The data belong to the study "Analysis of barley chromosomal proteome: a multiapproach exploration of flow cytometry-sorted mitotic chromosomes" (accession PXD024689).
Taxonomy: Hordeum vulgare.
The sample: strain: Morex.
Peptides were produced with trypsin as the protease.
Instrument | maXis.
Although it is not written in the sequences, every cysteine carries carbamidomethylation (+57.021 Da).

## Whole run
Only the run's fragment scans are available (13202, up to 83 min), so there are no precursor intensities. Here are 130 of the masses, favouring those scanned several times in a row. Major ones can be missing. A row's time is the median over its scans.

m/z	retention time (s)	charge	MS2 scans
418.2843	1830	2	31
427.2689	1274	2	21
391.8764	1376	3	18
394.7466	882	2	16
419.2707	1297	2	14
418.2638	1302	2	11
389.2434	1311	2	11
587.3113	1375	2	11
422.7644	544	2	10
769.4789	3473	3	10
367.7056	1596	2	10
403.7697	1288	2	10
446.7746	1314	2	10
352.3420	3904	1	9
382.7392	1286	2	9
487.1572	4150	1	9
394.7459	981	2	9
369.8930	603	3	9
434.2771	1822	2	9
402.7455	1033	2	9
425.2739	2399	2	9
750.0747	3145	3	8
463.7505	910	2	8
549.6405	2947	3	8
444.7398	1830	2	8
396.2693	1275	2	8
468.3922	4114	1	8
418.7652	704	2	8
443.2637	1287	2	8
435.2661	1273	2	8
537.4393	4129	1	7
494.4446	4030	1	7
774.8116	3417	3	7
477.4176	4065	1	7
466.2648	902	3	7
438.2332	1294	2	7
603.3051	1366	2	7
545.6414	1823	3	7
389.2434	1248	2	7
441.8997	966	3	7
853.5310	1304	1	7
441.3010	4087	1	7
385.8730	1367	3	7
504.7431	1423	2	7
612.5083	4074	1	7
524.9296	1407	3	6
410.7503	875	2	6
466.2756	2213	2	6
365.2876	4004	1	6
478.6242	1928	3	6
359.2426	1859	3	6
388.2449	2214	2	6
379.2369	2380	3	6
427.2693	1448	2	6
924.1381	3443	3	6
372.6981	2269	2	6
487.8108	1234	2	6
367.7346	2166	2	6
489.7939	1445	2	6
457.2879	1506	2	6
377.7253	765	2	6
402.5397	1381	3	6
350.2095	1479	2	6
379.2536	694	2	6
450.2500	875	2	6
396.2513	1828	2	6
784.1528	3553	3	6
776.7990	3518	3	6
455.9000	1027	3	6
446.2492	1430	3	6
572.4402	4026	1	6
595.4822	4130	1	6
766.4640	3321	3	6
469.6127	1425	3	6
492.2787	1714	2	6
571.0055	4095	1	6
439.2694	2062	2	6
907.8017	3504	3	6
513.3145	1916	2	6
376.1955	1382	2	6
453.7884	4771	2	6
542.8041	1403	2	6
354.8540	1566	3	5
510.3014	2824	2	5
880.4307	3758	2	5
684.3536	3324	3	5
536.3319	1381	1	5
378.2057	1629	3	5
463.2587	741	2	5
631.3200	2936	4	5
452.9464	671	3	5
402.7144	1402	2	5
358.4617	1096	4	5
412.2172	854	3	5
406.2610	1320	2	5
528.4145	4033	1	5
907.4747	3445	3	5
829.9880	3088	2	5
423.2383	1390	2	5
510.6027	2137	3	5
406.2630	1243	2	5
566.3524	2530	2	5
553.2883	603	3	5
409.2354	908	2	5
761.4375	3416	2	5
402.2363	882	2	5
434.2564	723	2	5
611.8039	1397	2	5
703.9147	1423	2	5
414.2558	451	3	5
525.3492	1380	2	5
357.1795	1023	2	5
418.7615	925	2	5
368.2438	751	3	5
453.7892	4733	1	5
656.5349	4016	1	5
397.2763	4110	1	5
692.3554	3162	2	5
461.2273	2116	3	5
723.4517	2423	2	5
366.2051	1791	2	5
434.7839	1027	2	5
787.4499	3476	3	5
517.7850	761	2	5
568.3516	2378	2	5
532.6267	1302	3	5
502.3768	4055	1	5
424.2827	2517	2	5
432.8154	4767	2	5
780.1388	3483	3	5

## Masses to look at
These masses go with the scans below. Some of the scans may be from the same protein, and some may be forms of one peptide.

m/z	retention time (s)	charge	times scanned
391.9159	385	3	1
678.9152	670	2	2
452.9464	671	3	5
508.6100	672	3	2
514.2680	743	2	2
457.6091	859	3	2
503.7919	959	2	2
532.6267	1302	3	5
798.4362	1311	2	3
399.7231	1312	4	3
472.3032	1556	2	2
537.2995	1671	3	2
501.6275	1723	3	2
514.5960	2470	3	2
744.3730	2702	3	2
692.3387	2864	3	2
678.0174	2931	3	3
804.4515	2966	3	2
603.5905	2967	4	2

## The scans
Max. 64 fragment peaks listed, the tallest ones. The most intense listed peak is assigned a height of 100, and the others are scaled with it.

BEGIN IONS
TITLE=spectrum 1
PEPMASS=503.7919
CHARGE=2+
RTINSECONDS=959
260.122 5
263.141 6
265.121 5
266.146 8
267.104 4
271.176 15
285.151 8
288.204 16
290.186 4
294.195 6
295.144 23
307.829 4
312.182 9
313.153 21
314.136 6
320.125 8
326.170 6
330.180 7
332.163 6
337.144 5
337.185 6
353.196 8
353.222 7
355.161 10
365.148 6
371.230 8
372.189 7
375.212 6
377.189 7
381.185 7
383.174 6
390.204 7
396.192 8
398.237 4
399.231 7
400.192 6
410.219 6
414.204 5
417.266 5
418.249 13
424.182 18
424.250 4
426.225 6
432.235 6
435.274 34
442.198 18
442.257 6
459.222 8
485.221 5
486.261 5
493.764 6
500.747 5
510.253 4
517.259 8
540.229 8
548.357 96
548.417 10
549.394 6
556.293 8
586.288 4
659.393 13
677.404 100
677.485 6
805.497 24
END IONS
Top candidate: SNKEIFLR [99%]
Protein: Histidine kinase/HSP90-like ATPase domain-containing protein (LOC123399297, A0A8I6YT49)
Explained peaks: 288.204 -> y2, 435.274 -> y3, 548.357 -> y4, 677.404 -> y5, 805.497 -> y6, 330.180 -> b3, 459.222 -> b4, 271.176 -> y2-NH3, 417.266 -> y3-H2O, 418.249 -> y3-NH3, 659.393 -> y5-H2O, 313.153 -> b3-NH3, 442.198 -> b4-NH3, 353.222 -> internal KEI-H2O, 371.230 -> internal KEI, 372.189 -> internal NKE, 390.204 -> internal EIF

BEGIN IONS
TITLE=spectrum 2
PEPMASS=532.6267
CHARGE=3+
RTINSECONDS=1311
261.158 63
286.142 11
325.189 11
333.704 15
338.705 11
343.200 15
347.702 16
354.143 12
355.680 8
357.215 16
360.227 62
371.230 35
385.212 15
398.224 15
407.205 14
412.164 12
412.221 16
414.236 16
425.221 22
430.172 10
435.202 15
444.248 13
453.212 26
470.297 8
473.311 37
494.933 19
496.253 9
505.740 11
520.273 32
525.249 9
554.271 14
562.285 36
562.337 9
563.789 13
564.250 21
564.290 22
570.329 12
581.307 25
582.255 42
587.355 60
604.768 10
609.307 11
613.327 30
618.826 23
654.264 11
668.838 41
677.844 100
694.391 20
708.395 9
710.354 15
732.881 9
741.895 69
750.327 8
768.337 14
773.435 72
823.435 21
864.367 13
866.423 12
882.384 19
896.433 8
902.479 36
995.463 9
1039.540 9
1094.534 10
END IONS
Top candidate: IKEVSHEWNLVNK [99%]
Protein: Histidine kinase/HSP90-like ATPase domain-containing protein (LOC123399297, A0A8I6YT49)
Explained peaks: 261.158 -> y2, 360.227 -> y3, 473.311 -> y4, 587.355 -> y5, 773.435 -> y6, 902.479 -> y7, 1039.540 -> y8, 520.273 -> y8++, 563.789 -> y9++, 613.327 -> y10++, 677.844 -> y11++, 741.895 -> y12++, 494.933 -> y12+++, 371.230 -> b3, 470.297 -> b4, 694.391 -> b6, 347.702 -> b6++, 823.435 -> b7, 412.221 -> b7++, 562.285 -> b9++, 618.826 -> b10++, 343.200 -> y3-NH3, 570.329 -> y5-NH3, 668.838 -> y11-H2O++, 496.253 -> b8-H2O++, 354.143 -> internal SHE, 357.215 -> internal KEV, 412.164 -> internal EWN-H2O, 430.172 -> internal EWN, 444.248 -> internal KEVS, 453.212 -> internal EVSH

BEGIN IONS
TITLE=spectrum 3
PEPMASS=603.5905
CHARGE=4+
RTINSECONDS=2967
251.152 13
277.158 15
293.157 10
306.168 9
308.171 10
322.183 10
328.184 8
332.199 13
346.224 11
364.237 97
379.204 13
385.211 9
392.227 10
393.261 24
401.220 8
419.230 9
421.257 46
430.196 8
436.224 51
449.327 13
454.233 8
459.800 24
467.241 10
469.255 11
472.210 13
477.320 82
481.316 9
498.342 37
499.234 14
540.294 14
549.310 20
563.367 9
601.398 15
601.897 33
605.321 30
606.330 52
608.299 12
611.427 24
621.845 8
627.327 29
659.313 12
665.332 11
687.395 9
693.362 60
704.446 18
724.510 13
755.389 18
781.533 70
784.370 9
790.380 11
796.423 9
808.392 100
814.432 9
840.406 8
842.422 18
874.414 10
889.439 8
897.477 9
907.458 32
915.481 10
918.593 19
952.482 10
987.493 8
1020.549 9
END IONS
Top candidate: IHIIPDKATSTLTIVDSGIGMTK [99%]
Protein: Histidine kinase/HSP90-like ATPase domain-containing protein (LOC123399297, A0A8I6YT49)
Explained peaks: 379.204 -> y3, 436.224 -> y4, 549.310 -> y5, 606.330 -> y6, 693.362 -> y7, 808.392 -> y8, 907.458 -> y9, 454.233 -> y9++, 1020.549 -> y10, 251.152 -> b2, 364.237 -> b3, 477.320 -> b4, 790.380 -> y8-H2O, 889.439 -> y9-H2O, 346.224 -> b3-H2O, 687.395 -> b13-H2O++, 449.327 -> a4

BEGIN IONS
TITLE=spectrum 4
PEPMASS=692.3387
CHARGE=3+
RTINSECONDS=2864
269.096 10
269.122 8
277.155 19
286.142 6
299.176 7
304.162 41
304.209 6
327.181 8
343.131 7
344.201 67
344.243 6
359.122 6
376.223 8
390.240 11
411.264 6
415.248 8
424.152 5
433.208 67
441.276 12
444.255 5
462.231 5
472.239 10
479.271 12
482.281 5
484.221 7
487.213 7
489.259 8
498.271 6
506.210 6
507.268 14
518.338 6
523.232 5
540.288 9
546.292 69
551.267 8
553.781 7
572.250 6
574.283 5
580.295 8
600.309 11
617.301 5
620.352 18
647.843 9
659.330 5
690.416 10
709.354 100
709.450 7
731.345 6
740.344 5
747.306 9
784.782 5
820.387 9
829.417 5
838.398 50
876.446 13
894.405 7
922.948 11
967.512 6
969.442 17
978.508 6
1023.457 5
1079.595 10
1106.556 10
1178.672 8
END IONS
Top candidate: MVLYLKDDQMEYLEER [99%]
Protein: Histidine kinase/HSP90-like ATPase domain-containing protein (LOC123399297, A0A8I6YT49)
Explained peaks: 304.162 -> y2, 433.208 -> y3, 546.292 -> y4, 709.354 -> y5, 838.398 -> y6, 969.442 -> y7, 922.948 -> y14++, 344.201 -> b3, 507.268 -> b4, 620.352 -> b5, 978.508 -> b8, 1106.556 -> b9, 553.781 -> b9++, 820.387 -> y6-H2O, 489.259 -> b4-H2O, 479.271 -> a4, 277.155 -> internal LY, 359.122 -> internal DDQ, 376.223 -> internal VLY, 390.240 -> internal LYL, 518.338 -> internal LYLK

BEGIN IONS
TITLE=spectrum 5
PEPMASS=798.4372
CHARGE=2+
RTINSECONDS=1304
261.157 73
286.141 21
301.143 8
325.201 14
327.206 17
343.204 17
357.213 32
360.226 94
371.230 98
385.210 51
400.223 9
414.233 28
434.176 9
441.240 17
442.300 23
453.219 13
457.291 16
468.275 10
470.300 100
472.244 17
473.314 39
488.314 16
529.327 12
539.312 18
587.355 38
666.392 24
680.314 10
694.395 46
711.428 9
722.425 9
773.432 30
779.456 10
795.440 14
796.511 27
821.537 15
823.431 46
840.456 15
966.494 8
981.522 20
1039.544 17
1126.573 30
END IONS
The same neutral mass as scan 2, in a different charge state and at about the same time. The peaks in common include that scan's b6, b7, y2, y3, y4, y5, y6 and y8.
Top candidate: IKEVSHEWNLVNK [99%]
Protein: Histidine kinase/HSP90-like ATPase domain-containing protein (LOC123399297, A0A8I6YT49)
Explained peaks: 261.157 -> y2, 360.226 -> y3, 473.314 -> y4, 587.355 -> y5, 773.432 -> y6, 1039.544 -> y8, 1126.573 -> y9, 371.230 -> b3, 470.300 -> b4, 694.395 -> b6, 823.431 -> b7, 343.204 -> y3-NH3, 795.440 -> a7, 327.206 -> internal NLV, 357.213 -> internal KEV

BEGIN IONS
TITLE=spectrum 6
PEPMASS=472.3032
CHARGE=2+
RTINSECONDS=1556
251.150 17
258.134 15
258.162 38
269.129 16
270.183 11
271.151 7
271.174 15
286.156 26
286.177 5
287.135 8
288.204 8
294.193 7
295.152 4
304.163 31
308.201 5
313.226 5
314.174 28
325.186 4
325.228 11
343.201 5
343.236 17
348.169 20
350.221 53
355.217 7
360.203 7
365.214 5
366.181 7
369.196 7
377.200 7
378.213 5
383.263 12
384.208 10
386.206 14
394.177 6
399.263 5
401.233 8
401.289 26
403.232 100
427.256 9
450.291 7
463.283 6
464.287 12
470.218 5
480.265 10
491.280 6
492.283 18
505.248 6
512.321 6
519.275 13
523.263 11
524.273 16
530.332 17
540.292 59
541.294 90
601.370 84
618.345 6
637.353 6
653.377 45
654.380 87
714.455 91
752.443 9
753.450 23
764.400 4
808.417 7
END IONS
Top candidate: TKIAELLR [50%]; alternatively TKLAELLR [50%]
The I/L forms fit the peaks equally well.
Protein: Histidine kinase/HSP90-like ATPase domain-containing protein (LOC123399297, A0A8I6YT49)
Explained peaks under the best match: 288.204 -> y2, 401.289 -> y3, 530.332 -> y4, 601.370 -> y5, 714.455 -> y6, 343.236 -> b3, 512.321 -> y4-H2O, 325.228 -> b3-H2O, 313.226 -> internal KIA, 314.174 -> internal IAE, 427.256 -> internal IAEL

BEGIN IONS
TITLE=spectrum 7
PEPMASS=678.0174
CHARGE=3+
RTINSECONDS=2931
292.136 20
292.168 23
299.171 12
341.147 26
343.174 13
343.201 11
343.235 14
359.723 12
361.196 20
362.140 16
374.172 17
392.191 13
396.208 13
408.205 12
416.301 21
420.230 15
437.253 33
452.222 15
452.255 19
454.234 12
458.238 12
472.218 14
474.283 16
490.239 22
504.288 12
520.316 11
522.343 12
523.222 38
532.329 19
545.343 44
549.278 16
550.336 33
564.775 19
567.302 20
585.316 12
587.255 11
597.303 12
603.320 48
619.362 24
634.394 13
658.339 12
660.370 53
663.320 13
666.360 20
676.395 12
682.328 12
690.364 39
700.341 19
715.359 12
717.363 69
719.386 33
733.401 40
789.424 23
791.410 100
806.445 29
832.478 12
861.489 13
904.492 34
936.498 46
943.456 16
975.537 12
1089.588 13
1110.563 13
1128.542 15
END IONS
Top candidate: KTMEINPENAIMDELRK [99%]
Protein: Histidine kinase/HSP90-like ATPase domain-containing protein (LOC123399297, A0A8I6YT49)
Explained peaks: 416.301 -> y3, 545.343 -> y4, 660.370 -> y5, 791.410 -> y6, 396.208 -> y6++, 904.492 -> y7, 975.537 -> y8, 1089.588 -> y9, 658.339 -> y11++, 715.359 -> y12++, 361.196 -> b3, 490.239 -> b4, 603.320 -> b5, 717.363 -> b6, 943.456 -> b8, 1128.542 -> b10, 564.775 -> b10++, 472.218 -> b4-H2O, 585.316 -> b5-H2O, 700.341 -> b6-NH3, 299.171 -> internal NAI, 341.147 -> internal NPE, 362.140 -> internal TME, 454.234 -> internal EINP
Apparently also in the isolation window: VSLHIGDGVAFLK/2 at m/z 678.39, with 437.253 -> b4, 550.336 -> b5, 634.394 -> y6, 806.445 -> y8

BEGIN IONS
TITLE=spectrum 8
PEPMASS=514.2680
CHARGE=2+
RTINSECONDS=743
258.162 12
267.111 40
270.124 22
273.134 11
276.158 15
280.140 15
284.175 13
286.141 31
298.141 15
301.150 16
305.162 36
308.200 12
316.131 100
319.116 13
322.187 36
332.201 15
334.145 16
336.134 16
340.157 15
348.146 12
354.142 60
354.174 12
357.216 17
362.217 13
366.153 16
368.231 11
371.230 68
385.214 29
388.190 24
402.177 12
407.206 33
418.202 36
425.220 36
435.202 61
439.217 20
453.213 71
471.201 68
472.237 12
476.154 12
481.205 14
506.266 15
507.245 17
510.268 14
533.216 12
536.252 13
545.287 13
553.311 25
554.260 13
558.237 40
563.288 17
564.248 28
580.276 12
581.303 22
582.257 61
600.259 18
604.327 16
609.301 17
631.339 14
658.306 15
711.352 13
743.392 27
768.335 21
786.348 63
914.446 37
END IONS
Against scan 2, this peptide measures about 568.34 Da lighter. The peaks in common include scan 2's b3. Shifted by that mass: scan 2's y7 to 334.145 (y2 here), y8 to 471.201 (y3 here).
Top candidate: IKEVSHEW [99%]
Protein: Histidine kinase/HSP90-like ATPase domain-containing protein (LOC123399297, A0A8I6YT49)
Explained peaks: 334.145 -> y2, 471.201 -> y3, 558.237 -> y4, 786.348 -> y6, 914.446 -> y7, 371.230 -> b3, 316.131 -> y2-H2O, 768.335 -> y6-H2O, 336.134 -> internal SHE-H2O, 354.142 -> internal SHE, 357.216 -> internal KEV, 453.213 -> internal EVSH

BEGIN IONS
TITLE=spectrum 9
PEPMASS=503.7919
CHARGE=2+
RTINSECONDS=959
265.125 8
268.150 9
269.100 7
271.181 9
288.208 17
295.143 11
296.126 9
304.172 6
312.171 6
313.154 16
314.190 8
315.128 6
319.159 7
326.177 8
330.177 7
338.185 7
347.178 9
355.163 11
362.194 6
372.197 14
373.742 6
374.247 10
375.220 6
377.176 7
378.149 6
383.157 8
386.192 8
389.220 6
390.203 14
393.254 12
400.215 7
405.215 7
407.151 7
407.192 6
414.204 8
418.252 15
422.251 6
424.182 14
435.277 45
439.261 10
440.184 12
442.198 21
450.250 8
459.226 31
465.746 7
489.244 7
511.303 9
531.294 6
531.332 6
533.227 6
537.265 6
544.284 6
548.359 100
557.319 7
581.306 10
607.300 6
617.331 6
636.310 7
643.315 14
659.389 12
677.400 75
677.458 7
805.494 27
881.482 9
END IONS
The same precursor as scan 1 and at about the same time. Shared peaks include scan 1's b3, b4, y2, y3, y4, y5 and y6.
Top candidate: SNKEIFLR [99%]
Protein: Histidine kinase/HSP90-like ATPase domain-containing protein (LOC123399297, A0A8I6YT49)
Explained peaks: 288.208 -> y2, 435.277 -> y3, 548.359 -> y4, 677.400 -> y5, 805.494 -> y6, 330.177 -> b3, 459.226 -> b4, 271.181 -> y2-NH3, 418.252 -> y3-NH3, 531.332 -> y4-NH3, 659.389 -> y5-H2O, 312.171 -> b3-H2O, 313.154 -> b3-NH3, 442.198 -> b4-NH3, 372.197 -> internal EIF-H2O, 374.247 -> internal IFL, 390.203 -> internal EIF

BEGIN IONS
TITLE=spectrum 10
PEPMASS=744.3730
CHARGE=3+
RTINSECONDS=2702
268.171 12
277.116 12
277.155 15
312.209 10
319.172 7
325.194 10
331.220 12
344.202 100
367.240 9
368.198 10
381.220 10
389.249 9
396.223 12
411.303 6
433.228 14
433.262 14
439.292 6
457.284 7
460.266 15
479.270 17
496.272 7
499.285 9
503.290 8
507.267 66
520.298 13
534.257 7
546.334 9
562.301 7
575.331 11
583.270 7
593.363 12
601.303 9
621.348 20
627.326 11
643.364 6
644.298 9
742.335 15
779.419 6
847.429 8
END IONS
Against scan 4, this peptide measures about 156.10 Da heavier. Recurring here: that scan's b3 and b4. Shifted by that mass: that scan's y2 to 460.266 (y3 here).
Top candidate: MVLYLKDDQMEYLEERR [90%]
Protein: Histidine kinase/HSP90-like ATPase domain-containing protein (LOC123399297, A0A8I6YT49)
Explained peaks: 331.220 -> y2, 460.266 -> y3, 433.228 -> y6++, 742.335 -> y11++, 344.202 -> b3, 507.267 -> b4, 847.429 -> y6-H2O, 479.270 -> a4, 277.155 -> internal LY

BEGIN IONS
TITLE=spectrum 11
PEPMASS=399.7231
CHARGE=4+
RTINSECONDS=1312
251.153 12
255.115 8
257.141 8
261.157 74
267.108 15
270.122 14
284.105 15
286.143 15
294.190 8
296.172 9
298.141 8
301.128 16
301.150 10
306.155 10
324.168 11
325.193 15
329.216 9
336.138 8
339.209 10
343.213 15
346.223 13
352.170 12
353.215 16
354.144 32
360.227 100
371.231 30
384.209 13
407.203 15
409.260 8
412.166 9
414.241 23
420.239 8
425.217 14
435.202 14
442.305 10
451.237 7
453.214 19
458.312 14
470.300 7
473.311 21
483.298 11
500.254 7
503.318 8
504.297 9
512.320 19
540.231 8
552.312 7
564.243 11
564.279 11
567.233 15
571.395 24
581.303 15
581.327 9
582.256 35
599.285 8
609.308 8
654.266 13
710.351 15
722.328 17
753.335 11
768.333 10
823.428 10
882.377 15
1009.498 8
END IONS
Same neutral mass as scan 5, in a different charge state and at about the same time. Recurring here: that scan's b3, b4, b7, y2, y3 and y4.
Top candidate: IKEVSHEWNLVNK [99%]
Protein: Histidine kinase/HSP90-like ATPase domain-containing protein (LOC123399297, A0A8I6YT49)
Explained peaks: 261.157 -> y2, 360.227 -> y3, 473.311 -> y4, 371.231 -> b3, 470.300 -> b4, 823.428 -> b7, 442.305 -> a4, 324.168 -> internal VSH, 354.144 -> internal SHE, 453.214 -> internal EVSH, 567.233 -> internal HEWN

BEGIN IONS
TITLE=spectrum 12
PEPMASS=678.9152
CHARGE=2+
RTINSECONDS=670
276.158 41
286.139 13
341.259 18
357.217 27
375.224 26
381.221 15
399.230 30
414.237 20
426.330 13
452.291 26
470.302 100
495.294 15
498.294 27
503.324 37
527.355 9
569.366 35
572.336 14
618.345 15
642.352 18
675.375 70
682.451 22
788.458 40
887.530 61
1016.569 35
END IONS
Top candidate: VIKEVLGDKVEK [99%]
Protein: Histidine kinase/HSP90-like ATPase domain-containing protein (LOC123399297, A0A8I6YT49)
Explained peaks: 276.158 -> y2, 375.224 -> y3, 503.324 -> y4, 618.345 -> y5, 675.375 -> y6, 788.458 -> y7, 887.530 -> y8, 1016.569 -> y9, 341.259 -> b3, 470.302 -> b4, 569.366 -> b5, 682.451 -> b6, 357.217 -> y3-H2O, 452.291 -> b4-H2O, 399.230 -> internal EVLG, 414.237 -> internal LGDK

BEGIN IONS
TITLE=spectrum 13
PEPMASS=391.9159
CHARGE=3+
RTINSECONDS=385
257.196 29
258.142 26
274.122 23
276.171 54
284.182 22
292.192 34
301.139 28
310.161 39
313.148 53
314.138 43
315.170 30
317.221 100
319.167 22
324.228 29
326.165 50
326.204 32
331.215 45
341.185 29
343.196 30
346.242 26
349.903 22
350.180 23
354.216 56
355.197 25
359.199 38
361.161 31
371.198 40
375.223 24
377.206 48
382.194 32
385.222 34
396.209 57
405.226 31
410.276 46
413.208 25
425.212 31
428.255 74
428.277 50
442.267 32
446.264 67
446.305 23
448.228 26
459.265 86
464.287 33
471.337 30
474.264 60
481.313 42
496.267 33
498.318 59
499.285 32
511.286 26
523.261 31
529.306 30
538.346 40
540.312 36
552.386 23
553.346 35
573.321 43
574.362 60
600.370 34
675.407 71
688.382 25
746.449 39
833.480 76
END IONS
Top candidate: KLVSATKEGLK [99%]
Protein: Histidine kinase/HSP90-like ATPase domain-containing protein (LOC123399297, A0A8I6YT49)
Explained peaks: 317.221 -> y3, 446.264 -> y4, 574.362 -> y5, 675.407 -> y6, 746.449 -> y7, 833.480 -> y8, 600.370 -> b6, 428.255 -> y4-H2O, 324.228 -> b3-NH3, 410.276 -> b4-H2O, 481.313 -> b5-H2O, 315.170 -> internal KEG

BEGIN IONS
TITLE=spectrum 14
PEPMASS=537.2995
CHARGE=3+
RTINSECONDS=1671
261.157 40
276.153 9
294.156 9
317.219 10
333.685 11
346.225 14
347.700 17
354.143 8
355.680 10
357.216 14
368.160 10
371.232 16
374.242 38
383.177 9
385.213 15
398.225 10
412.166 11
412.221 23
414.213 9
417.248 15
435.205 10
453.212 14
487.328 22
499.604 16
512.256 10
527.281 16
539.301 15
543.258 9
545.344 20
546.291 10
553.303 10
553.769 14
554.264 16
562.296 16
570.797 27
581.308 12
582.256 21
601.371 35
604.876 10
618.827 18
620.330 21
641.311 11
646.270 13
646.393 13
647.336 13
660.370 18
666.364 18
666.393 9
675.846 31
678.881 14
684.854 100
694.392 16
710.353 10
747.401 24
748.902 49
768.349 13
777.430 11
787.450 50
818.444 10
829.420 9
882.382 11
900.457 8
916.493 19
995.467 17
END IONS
Top candidate: IKEVSHEWNLINK [99%]
Protein: a variant or close relative of Histidine kinase/HSP90-like ATPase domain-containing protein (LOC123399297, A0A8I6YT49)
Explained peaks: 261.157 -> y2, 374.242 -> y3, 487.328 -> y4, 601.371 -> y5, 787.450 -> y6, 916.493 -> y7, 527.281 -> y8++, 570.797 -> y9++, 620.330 -> y10++, 684.854 -> y11++, 748.902 -> y12++, 499.604 -> y12+++, 371.232 -> b3, 694.392 -> b6, 347.700 -> b6++, 412.221 -> b7++, 618.827 -> b10++, 357.216 -> y3-NH3, 675.846 -> y11-H2O++, 553.769 -> b9-NH3++, 666.364 -> b11-H2O++, 666.393 -> a6, 354.143 -> internal SHE, 414.213 -> internal WNL, 453.212 -> internal EVSH, 543.258 -> internal EWNL

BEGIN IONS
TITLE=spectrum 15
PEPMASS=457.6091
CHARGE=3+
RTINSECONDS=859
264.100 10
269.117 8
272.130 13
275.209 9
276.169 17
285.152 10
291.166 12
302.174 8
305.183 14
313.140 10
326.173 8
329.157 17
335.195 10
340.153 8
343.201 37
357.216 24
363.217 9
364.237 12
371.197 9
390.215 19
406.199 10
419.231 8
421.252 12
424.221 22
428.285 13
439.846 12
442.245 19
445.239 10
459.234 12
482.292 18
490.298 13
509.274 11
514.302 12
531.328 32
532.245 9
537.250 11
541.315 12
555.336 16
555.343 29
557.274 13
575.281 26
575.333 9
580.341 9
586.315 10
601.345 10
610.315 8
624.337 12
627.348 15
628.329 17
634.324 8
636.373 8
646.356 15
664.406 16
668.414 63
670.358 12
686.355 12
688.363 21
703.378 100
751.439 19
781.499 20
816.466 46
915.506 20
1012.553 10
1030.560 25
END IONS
Top candidate: VIKDVLGDRVEK [99%]
Protein: a variant or close relative of Histidine kinase/HSP90-like ATPase domain-containing protein (LOC123399297, A0A8I6YT49)
Explained peaks: 531.328 -> y4, 646.356 -> y5, 703.378 -> y6, 816.466 -> y7, 1030.560 -> y9, 636.373 -> y11++, 357.216 -> y3-H2O, 514.302 -> y4-NH3, 686.355 -> y6-NH3, 1012.553 -> y9-H2O, 329.157 -> internal GDR, 343.201 -> internal KDV
Apparently also in the isolation window: MLILHGTK/2 at m/z 456.77, with 305.183 -> y3, 442.245 -> y4, 668.414 -> y6, 781.499 -> y7

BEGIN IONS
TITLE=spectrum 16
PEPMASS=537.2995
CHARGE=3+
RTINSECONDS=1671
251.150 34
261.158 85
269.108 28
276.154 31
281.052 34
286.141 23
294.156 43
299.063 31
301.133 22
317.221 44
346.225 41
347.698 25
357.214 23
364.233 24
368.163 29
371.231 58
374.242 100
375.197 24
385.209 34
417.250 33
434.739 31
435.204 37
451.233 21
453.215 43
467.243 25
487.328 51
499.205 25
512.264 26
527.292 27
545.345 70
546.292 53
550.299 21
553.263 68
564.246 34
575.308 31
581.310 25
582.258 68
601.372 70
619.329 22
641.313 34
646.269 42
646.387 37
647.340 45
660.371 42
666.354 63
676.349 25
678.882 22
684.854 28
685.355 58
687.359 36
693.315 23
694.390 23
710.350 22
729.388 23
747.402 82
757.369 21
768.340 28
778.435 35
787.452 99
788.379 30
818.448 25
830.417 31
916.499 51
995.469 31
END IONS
Same precursor as scan 14 and at about the same time. Shared peaks include that scan's b6++, y2, y3, y4, y5, y6, y7 and y11++.
Top candidate: IKEVSHEWNLINK [99%]
Protein: a variant or close relative of Histidine kinase/HSP90-like ATPase domain-containing protein (LOC123399297, A0A8I6YT49)
Explained peaks: 261.158 -> y2, 374.242 -> y3, 487.328 -> y4, 601.372 -> y5, 787.452 -> y6, 916.499 -> y7, 684.854 -> y11++, 371.231 -> b3, 694.390 -> b6, 347.698 -> b6++, 357.214 -> y3-NH3, 453.215 -> internal EVSH

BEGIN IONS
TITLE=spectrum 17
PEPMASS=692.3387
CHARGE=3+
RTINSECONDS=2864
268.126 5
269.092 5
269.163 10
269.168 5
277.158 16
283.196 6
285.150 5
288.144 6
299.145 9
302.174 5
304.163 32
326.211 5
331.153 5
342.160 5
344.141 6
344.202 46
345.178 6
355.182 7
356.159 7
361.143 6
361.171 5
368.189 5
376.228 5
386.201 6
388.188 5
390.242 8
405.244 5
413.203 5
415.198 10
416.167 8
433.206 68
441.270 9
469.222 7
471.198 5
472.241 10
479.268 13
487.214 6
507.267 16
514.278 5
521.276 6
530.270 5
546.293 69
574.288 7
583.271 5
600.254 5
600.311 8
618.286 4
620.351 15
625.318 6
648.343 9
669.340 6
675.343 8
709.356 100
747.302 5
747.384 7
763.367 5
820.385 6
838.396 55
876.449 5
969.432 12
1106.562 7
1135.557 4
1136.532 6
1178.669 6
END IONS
The same precursor as scan 4 and at about the same time. The peaks in common include that scan's b5, b9, y2, y3, y4, y5, y6 and y7.
Top candidate: MVLYLKDDQMEYLEER [99%]
Protein: Histidine kinase/HSP90-like ATPase domain-containing protein (LOC123399297, A0A8I6YT49)
Explained peaks: 304.163 -> y2, 433.206 -> y3, 546.293 -> y4, 709.356 -> y5, 355.182 -> y5++, 838.396 -> y6, 969.432 -> y7, 344.202 -> b3, 507.267 -> b4, 620.351 -> b5, 1106.562 -> b9, 415.198 -> y3-H2O, 820.385 -> y6-H2O, 479.268 -> a4, 277.158 -> internal LY, 376.228 -> internal VLY, 390.242 -> internal LYL, 472.241 -> internal LKDD, 487.214 -> internal KDDQ

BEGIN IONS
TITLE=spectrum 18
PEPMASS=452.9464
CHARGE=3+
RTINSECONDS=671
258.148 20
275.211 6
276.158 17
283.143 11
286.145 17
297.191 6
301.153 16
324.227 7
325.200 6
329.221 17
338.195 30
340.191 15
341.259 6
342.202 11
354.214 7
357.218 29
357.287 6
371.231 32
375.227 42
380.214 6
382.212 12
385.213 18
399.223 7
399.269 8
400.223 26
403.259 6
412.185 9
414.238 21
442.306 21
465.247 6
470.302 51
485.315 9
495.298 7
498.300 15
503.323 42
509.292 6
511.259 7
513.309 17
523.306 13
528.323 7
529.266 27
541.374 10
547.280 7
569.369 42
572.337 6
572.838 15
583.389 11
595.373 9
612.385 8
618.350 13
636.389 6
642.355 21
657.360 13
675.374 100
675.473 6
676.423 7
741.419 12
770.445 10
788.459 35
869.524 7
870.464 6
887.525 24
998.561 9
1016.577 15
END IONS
The same neutral mass as scan 12, at another charge and at about the same time. Shared peaks include scan 12's y2, y3, y4, y5, y6, y7, y8 and y9.
Top candidate: VIKEVLGDKVEK [99%]
Protein: Histidine kinase/HSP90-like ATPase domain-containing protein (LOC123399297, A0A8I6YT49)
Explained peaks: 276.158 -> y2, 375.227 -> y3, 503.323 -> y4, 618.350 -> y5, 675.374 -> y6, 338.195 -> y6++, 788.459 -> y7, 887.525 -> y8, 1016.577 -> y9, 572.838 -> y10++, 341.259 -> b3, 470.302 -> b4, 569.369 -> b5, 258.148 -> y2-H2O, 357.218 -> y3-H2O, 485.315 -> y4-H2O, 657.360 -> y6-H2O, 770.445 -> y7-H2O, 869.524 -> y8-H2O, 998.561 -> y9-H2O, 324.227 -> b3-NH3, 442.306 -> a4, 541.374 -> a5, 286.145 -> internal LGD, 301.153 -> internal GDK, 371.231 -> internal IKE, 385.213 -> internal VLGD, 400.223 -> internal GDKV, 414.238 -> internal LGDK

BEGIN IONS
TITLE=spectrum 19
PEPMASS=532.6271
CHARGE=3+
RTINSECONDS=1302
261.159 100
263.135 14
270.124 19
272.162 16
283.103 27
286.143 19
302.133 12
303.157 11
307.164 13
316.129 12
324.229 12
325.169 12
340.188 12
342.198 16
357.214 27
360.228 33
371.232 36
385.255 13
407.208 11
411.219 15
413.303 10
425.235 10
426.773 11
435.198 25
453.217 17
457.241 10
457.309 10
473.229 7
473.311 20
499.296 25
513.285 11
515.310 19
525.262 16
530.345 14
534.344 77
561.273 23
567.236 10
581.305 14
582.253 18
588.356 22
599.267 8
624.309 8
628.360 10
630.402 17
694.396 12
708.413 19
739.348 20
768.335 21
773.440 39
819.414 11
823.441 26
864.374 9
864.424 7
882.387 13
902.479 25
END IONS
Same neutral mass as scan 5, in a different charge state and at about the same time. The peaks in common include scan 5's b3, b6, b7, y2, y3, y4 and y6.
Top candidate: IKEVSHEWNLVNK [99%]
Protein: Histidine kinase/HSP90-like ATPase domain-containing protein (LOC123399297, A0A8I6YT49)
Explained peaks: 261.159 -> y2, 360.228 -> y3, 473.311 -> y4, 773.440 -> y6, 902.479 -> y7, 371.232 -> b3, 694.396 -> b6, 823.441 -> b7, 453.217 -> internal EVSH, 513.285 -> internal WNLV, 567.236 -> internal HEWN

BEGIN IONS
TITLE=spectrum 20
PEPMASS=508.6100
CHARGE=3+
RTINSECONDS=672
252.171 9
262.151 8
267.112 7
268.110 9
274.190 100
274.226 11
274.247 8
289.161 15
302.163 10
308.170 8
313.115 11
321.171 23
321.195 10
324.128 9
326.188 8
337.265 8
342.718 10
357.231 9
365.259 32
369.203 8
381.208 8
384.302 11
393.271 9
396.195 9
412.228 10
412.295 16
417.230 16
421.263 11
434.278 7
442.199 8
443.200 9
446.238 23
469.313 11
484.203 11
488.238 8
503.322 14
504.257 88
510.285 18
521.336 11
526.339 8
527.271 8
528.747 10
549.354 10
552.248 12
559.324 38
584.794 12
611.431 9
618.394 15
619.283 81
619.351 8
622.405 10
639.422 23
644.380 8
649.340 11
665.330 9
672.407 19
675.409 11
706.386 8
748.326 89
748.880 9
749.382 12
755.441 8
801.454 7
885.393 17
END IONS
Top candidate: NLKLGIHEDSQNR [90%]
Protein: Histidine kinase/HSP90-like ATPase domain-containing protein (LOC123399297, A0A8I6YT49)
Explained peaks: 289.161 -> y2, 417.230 -> y3, 504.257 -> y4, 619.283 -> y5, 748.326 -> y6, 885.393 -> y7, 443.200 -> y7++, 584.794 -> y10++, 469.313 -> b4, 526.339 -> b5, 639.422 -> b6, 622.405 -> b6-NH3, 611.431 -> a6, 412.295 -> internal LKLG

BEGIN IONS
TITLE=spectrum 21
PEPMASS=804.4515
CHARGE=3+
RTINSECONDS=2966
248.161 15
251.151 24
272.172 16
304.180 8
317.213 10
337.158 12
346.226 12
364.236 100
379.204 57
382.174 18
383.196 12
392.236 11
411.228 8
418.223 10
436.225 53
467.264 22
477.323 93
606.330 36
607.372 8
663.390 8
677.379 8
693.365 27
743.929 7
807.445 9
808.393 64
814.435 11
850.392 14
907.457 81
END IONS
The same neutral mass as scan 3, at another charge and at about the same time. The peaks in common include scan 3's b3, b4, y3, y4, y6, y7, y8 and y9.
Top candidate: IHIIPDKATSTLTIVDSGIGMTK [90%]
Protein: Histidine kinase/HSP90-like ATPase domain-containing protein (LOC123399297, A0A8I6YT49)
Explained peaks: 248.161 -> y2, 379.204 -> y3, 436.225 -> y4, 606.330 -> y6, 693.365 -> y7, 808.393 -> y8, 907.457 -> y9, 251.151 -> b2, 364.236 -> b3, 477.323 -> b4, 346.226 -> b3-H2O, 743.929 -> b14-H2O++

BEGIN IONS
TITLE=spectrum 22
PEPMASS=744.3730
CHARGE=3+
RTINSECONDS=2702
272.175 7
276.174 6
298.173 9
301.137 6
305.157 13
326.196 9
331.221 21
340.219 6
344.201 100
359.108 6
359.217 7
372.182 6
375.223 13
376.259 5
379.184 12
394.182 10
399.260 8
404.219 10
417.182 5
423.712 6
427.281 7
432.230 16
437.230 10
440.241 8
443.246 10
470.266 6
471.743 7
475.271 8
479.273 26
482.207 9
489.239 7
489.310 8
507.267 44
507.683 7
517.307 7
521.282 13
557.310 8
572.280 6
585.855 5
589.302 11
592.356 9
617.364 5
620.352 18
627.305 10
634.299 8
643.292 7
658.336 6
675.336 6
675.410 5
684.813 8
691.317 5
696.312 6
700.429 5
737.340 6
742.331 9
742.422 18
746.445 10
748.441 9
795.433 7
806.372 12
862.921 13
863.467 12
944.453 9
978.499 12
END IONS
Same precursor as scan 10 and at about the same time. The peaks in common include scan 10's b3, b4, y2 and y11++.
Top candidate: MVLYLKDDQMEYLEERR [99%]
Protein: Histidine kinase/HSP90-like ATPase domain-containing protein (LOC123399297, A0A8I6YT49)
Explained peaks: 331.221 -> y2, 589.302 -> y4, 627.305 -> y9++, 684.813 -> y10++, 742.331 -> y11++, 806.372 -> y12++, 862.921 -> y13++, 944.453 -> y14++, 344.201 -> b3, 507.267 -> b4, 620.352 -> b5, 748.441 -> b6, 863.467 -> b7, 432.230 -> b7++, 978.499 -> b8, 572.280 -> y4-NH3, 489.239 -> y7-NH3++, 326.196 -> b3-H2O, 479.273 -> a4, 592.356 -> a5, 489.310 -> internal VLYL

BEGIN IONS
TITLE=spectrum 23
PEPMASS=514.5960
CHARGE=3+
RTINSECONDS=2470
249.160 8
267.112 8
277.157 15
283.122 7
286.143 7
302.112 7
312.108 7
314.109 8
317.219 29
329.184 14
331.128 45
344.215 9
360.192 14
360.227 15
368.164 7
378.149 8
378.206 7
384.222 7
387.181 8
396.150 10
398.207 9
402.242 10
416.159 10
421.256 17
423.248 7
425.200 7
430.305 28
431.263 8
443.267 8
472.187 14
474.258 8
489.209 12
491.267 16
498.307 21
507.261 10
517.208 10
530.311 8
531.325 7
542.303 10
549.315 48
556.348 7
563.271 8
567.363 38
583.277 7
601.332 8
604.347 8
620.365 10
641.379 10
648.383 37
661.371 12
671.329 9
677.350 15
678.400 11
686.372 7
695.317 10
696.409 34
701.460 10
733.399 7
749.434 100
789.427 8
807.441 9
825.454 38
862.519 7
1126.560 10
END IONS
Top candidate: SLTNDWEEHLAVK [75%]; alternatively SITNDWEEHLAVK [25%]
The I/L forms fit the peaks equally well.
Protein: Histidine kinase/HSP90-like ATPase domain-containing protein (LOC123399297, A0A8I6YT49)
Explained peaks under the best match: 317.219 -> y3, 430.305 -> y4, 567.363 -> y5, 696.409 -> y6, 825.454 -> y7, 1126.560 -> y9, 671.329 -> y11++, 678.400 -> y6-H2O, 807.441 -> y7-H2O, 398.207 -> b4-H2O, 329.184 -> internal LTN, 331.128 -> internal TND, 416.159 -> internal NDW, 421.256 -> internal HLAV, 517.208 -> internal TNDW
Apparently also in the isolation window: LLRDYQELM[Oxidation]NVK/3 at m/z 513.28, with 360.227 -> y3, 498.307 -> b4, 507.261 -> y4, 661.371 -> b5, 789.427 -> b6

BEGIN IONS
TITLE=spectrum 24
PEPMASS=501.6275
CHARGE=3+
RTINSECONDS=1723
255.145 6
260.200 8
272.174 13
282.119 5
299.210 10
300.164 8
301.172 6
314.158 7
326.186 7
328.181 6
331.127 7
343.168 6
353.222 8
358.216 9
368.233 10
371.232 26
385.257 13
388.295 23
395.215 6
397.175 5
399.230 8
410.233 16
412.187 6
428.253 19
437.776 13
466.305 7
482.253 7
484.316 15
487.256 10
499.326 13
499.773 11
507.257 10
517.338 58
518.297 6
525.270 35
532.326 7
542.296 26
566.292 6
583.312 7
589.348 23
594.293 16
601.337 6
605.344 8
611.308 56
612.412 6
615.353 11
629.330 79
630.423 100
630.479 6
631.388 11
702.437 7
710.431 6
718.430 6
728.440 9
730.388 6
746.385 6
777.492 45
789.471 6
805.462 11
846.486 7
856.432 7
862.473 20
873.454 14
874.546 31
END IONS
Top candidate: KAVENSPFLEKLK [99%]
Protein: Histidine kinase/HSP90-like ATPase domain-containing protein (LOC123399297, A0A8I6YT49)
Explained peaks: 260.200 -> y2, 388.295 -> y3, 517.338 -> y4, 630.423 -> y5, 777.492 -> y6, 874.546 -> y7, 437.776 -> y7++, 299.210 -> b3, 428.253 -> b4, 542.296 -> b5, 629.330 -> b6, 873.454 -> b8, 499.326 -> y4-H2O, 612.412 -> y5-H2O, 525.270 -> b5-NH3, 856.432 -> b8-NH3, 601.337 -> a6, 331.127 -> internal ENS, 353.222 -> internal LEK-H2O, 358.216 -> internal PFL, 371.232 -> internal LEK, 484.316 -> internal LEKL, 487.256 -> internal PFLE, 518.297 -> internal FLEK, 615.353 -> internal PFLEK, 728.440 -> internal PFLEKL

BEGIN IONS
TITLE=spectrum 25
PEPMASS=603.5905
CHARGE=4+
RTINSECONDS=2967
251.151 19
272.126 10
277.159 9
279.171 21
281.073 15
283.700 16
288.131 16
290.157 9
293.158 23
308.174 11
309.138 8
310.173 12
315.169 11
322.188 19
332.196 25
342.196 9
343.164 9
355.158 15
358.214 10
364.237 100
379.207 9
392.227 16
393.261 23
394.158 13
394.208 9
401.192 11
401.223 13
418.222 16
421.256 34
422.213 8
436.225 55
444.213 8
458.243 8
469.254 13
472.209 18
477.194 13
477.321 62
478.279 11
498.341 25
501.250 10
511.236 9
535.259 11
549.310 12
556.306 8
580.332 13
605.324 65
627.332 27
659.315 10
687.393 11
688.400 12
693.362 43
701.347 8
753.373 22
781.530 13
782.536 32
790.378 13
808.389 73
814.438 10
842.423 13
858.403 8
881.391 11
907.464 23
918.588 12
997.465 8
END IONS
Same precursor as scan 3 and at about the same time. Shared peaks include that scan's b3, b4, y3, y4, y5, y7, y8 and y9.
Top candidate: IHIIPDKATSTLTIVDSGIGMTK [90%]
Protein: Histidine kinase/HSP90-like ATPase domain-containing protein (LOC123399297, A0A8I6YT49)
Explained peaks: 379.207 -> y3, 436.225 -> y4, 549.310 -> y5, 693.362 -> y7, 808.389 -> y8, 907.464 -> y9, 251.151 -> b2, 364.237 -> b3, 477.321 -> b4, 790.378 -> y8-H2O, 580.332 -> b11-H2O++, 687.393 -> b13-H2O++, 315.169 -> internal DKA

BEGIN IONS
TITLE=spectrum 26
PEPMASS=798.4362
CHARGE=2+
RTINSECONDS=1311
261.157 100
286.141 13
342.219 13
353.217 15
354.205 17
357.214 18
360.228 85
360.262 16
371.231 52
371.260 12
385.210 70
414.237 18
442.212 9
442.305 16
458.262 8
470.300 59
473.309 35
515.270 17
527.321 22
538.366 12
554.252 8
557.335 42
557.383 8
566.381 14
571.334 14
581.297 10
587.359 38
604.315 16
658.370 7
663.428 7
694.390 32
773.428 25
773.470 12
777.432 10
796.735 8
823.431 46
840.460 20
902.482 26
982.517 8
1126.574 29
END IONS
Same neutral mass as scan 2, in a different charge state and at about the same time. Recurring here: scan 2's b6, b7, y2, y3, y4, y5, y6 and y7.
Top candidate: IKEVSHEWNLVNK [99%]
Protein: Histidine kinase/HSP90-like ATPase domain-containing protein (LOC123399297, A0A8I6YT49)
Explained peaks: 261.157 -> y2, 360.228 -> y3, 473.309 -> y4, 587.359 -> y5, 773.428 -> y6, 902.482 -> y7, 1126.574 -> y9, 371.231 -> b3, 470.300 -> b4, 557.335 -> b5, 694.390 -> b6, 823.431 -> b7, 604.315 -> y10-H2O++, 353.217 -> b3-H2O, 354.205 -> b3-NH3, 442.305 -> a4, 357.214 -> internal KEV

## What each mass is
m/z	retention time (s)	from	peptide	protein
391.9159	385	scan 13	KLVSATKEGLK	Histidine kinase/HSP90-like ATPase domain-containing protein (A0A8I6YT49)
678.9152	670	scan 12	VIKEVLGDKVEK	Histidine kinase/HSP90-like ATPase domain-containing protein (A0A8I6YT49)
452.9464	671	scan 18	VIKEVLGDKVEK	Histidine kinase/HSP90-like ATPase domain-containing protein (A0A8I6YT49)
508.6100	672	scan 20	NLKLGIHEDSQNR	Histidine kinase/HSP90-like ATPase domain-containing protein (A0A8I6YT49)
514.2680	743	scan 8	IKEVSHEW	Histidine kinase/HSP90-like ATPase domain-containing protein (A0A8I6YT49)
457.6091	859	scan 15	VIKDVLGDRVEK	a variant or close relative of Histidine kinase/HSP90-like ATPase domain-containing protein (A0A8I6YT49)
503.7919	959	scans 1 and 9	SNKEIFLR	Histidine kinase/HSP90-like ATPase domain-containing protein (A0A8I6YT49)
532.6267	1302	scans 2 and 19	IKEVSHEWNLVNK	Histidine kinase/HSP90-like ATPase domain-containing protein (A0A8I6YT49)
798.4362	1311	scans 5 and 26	IKEVSHEWNLVNK	Histidine kinase/HSP90-like ATPase domain-containing protein (A0A8I6YT49)
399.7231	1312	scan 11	IKEVSHEWNLVNK	Histidine kinase/HSP90-like ATPase domain-containing protein (A0A8I6YT49)
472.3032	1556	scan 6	TKIAELLR (I or L uncertain)	Histidine kinase/HSP90-like ATPase domain-containing protein (A0A8I6YT49)
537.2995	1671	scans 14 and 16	IKEVSHEWNLINK	a variant or close relative of Histidine kinase/HSP90-like ATPase domain-containing protein (A0A8I6YT49)
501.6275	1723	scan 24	KAVENSPFLEKLK	Histidine kinase/HSP90-like ATPase domain-containing protein (A0A8I6YT49)
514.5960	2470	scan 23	SLTNDWEEHLAVK (I or L uncertain)	Histidine kinase/HSP90-like ATPase domain-containing protein (A0A8I6YT49)
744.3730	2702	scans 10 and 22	MVLYLKDDQMEYLEERR	Histidine kinase/HSP90-like ATPase domain-containing protein (A0A8I6YT49)
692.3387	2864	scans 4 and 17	MVLYLKDDQMEYLEER	Histidine kinase/HSP90-like ATPase domain-containing protein (A0A8I6YT49)
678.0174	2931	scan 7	KTMEINPENAIMDELRK	Histidine kinase/HSP90-like ATPase domain-containing protein (A0A8I6YT49)
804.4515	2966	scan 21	IHIIPDKATSTLTIVDSGIGMTK	Histidine kinase/HSP90-like ATPase domain-containing protein (A0A8I6YT49)
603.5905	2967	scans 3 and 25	IHIIPDKATSTLTIVDSGIGMTK	Histidine kinase/HSP90-like ATPase domain-containing protein (A0A8I6YT49)

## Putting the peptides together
- Scans 1, 2, 3, 4, 5, 6, 7, 8, 9, 10, 11, 12, 13, 14, 15, 16, 17, 18, 19, 20, 21, 22, 23, 24, 25 and 26: 15 peptides of Histidine kinase/HSP90-like ATPase domain-containing protein (LOC123399297, A0A8I6YT49) or of its close relatives.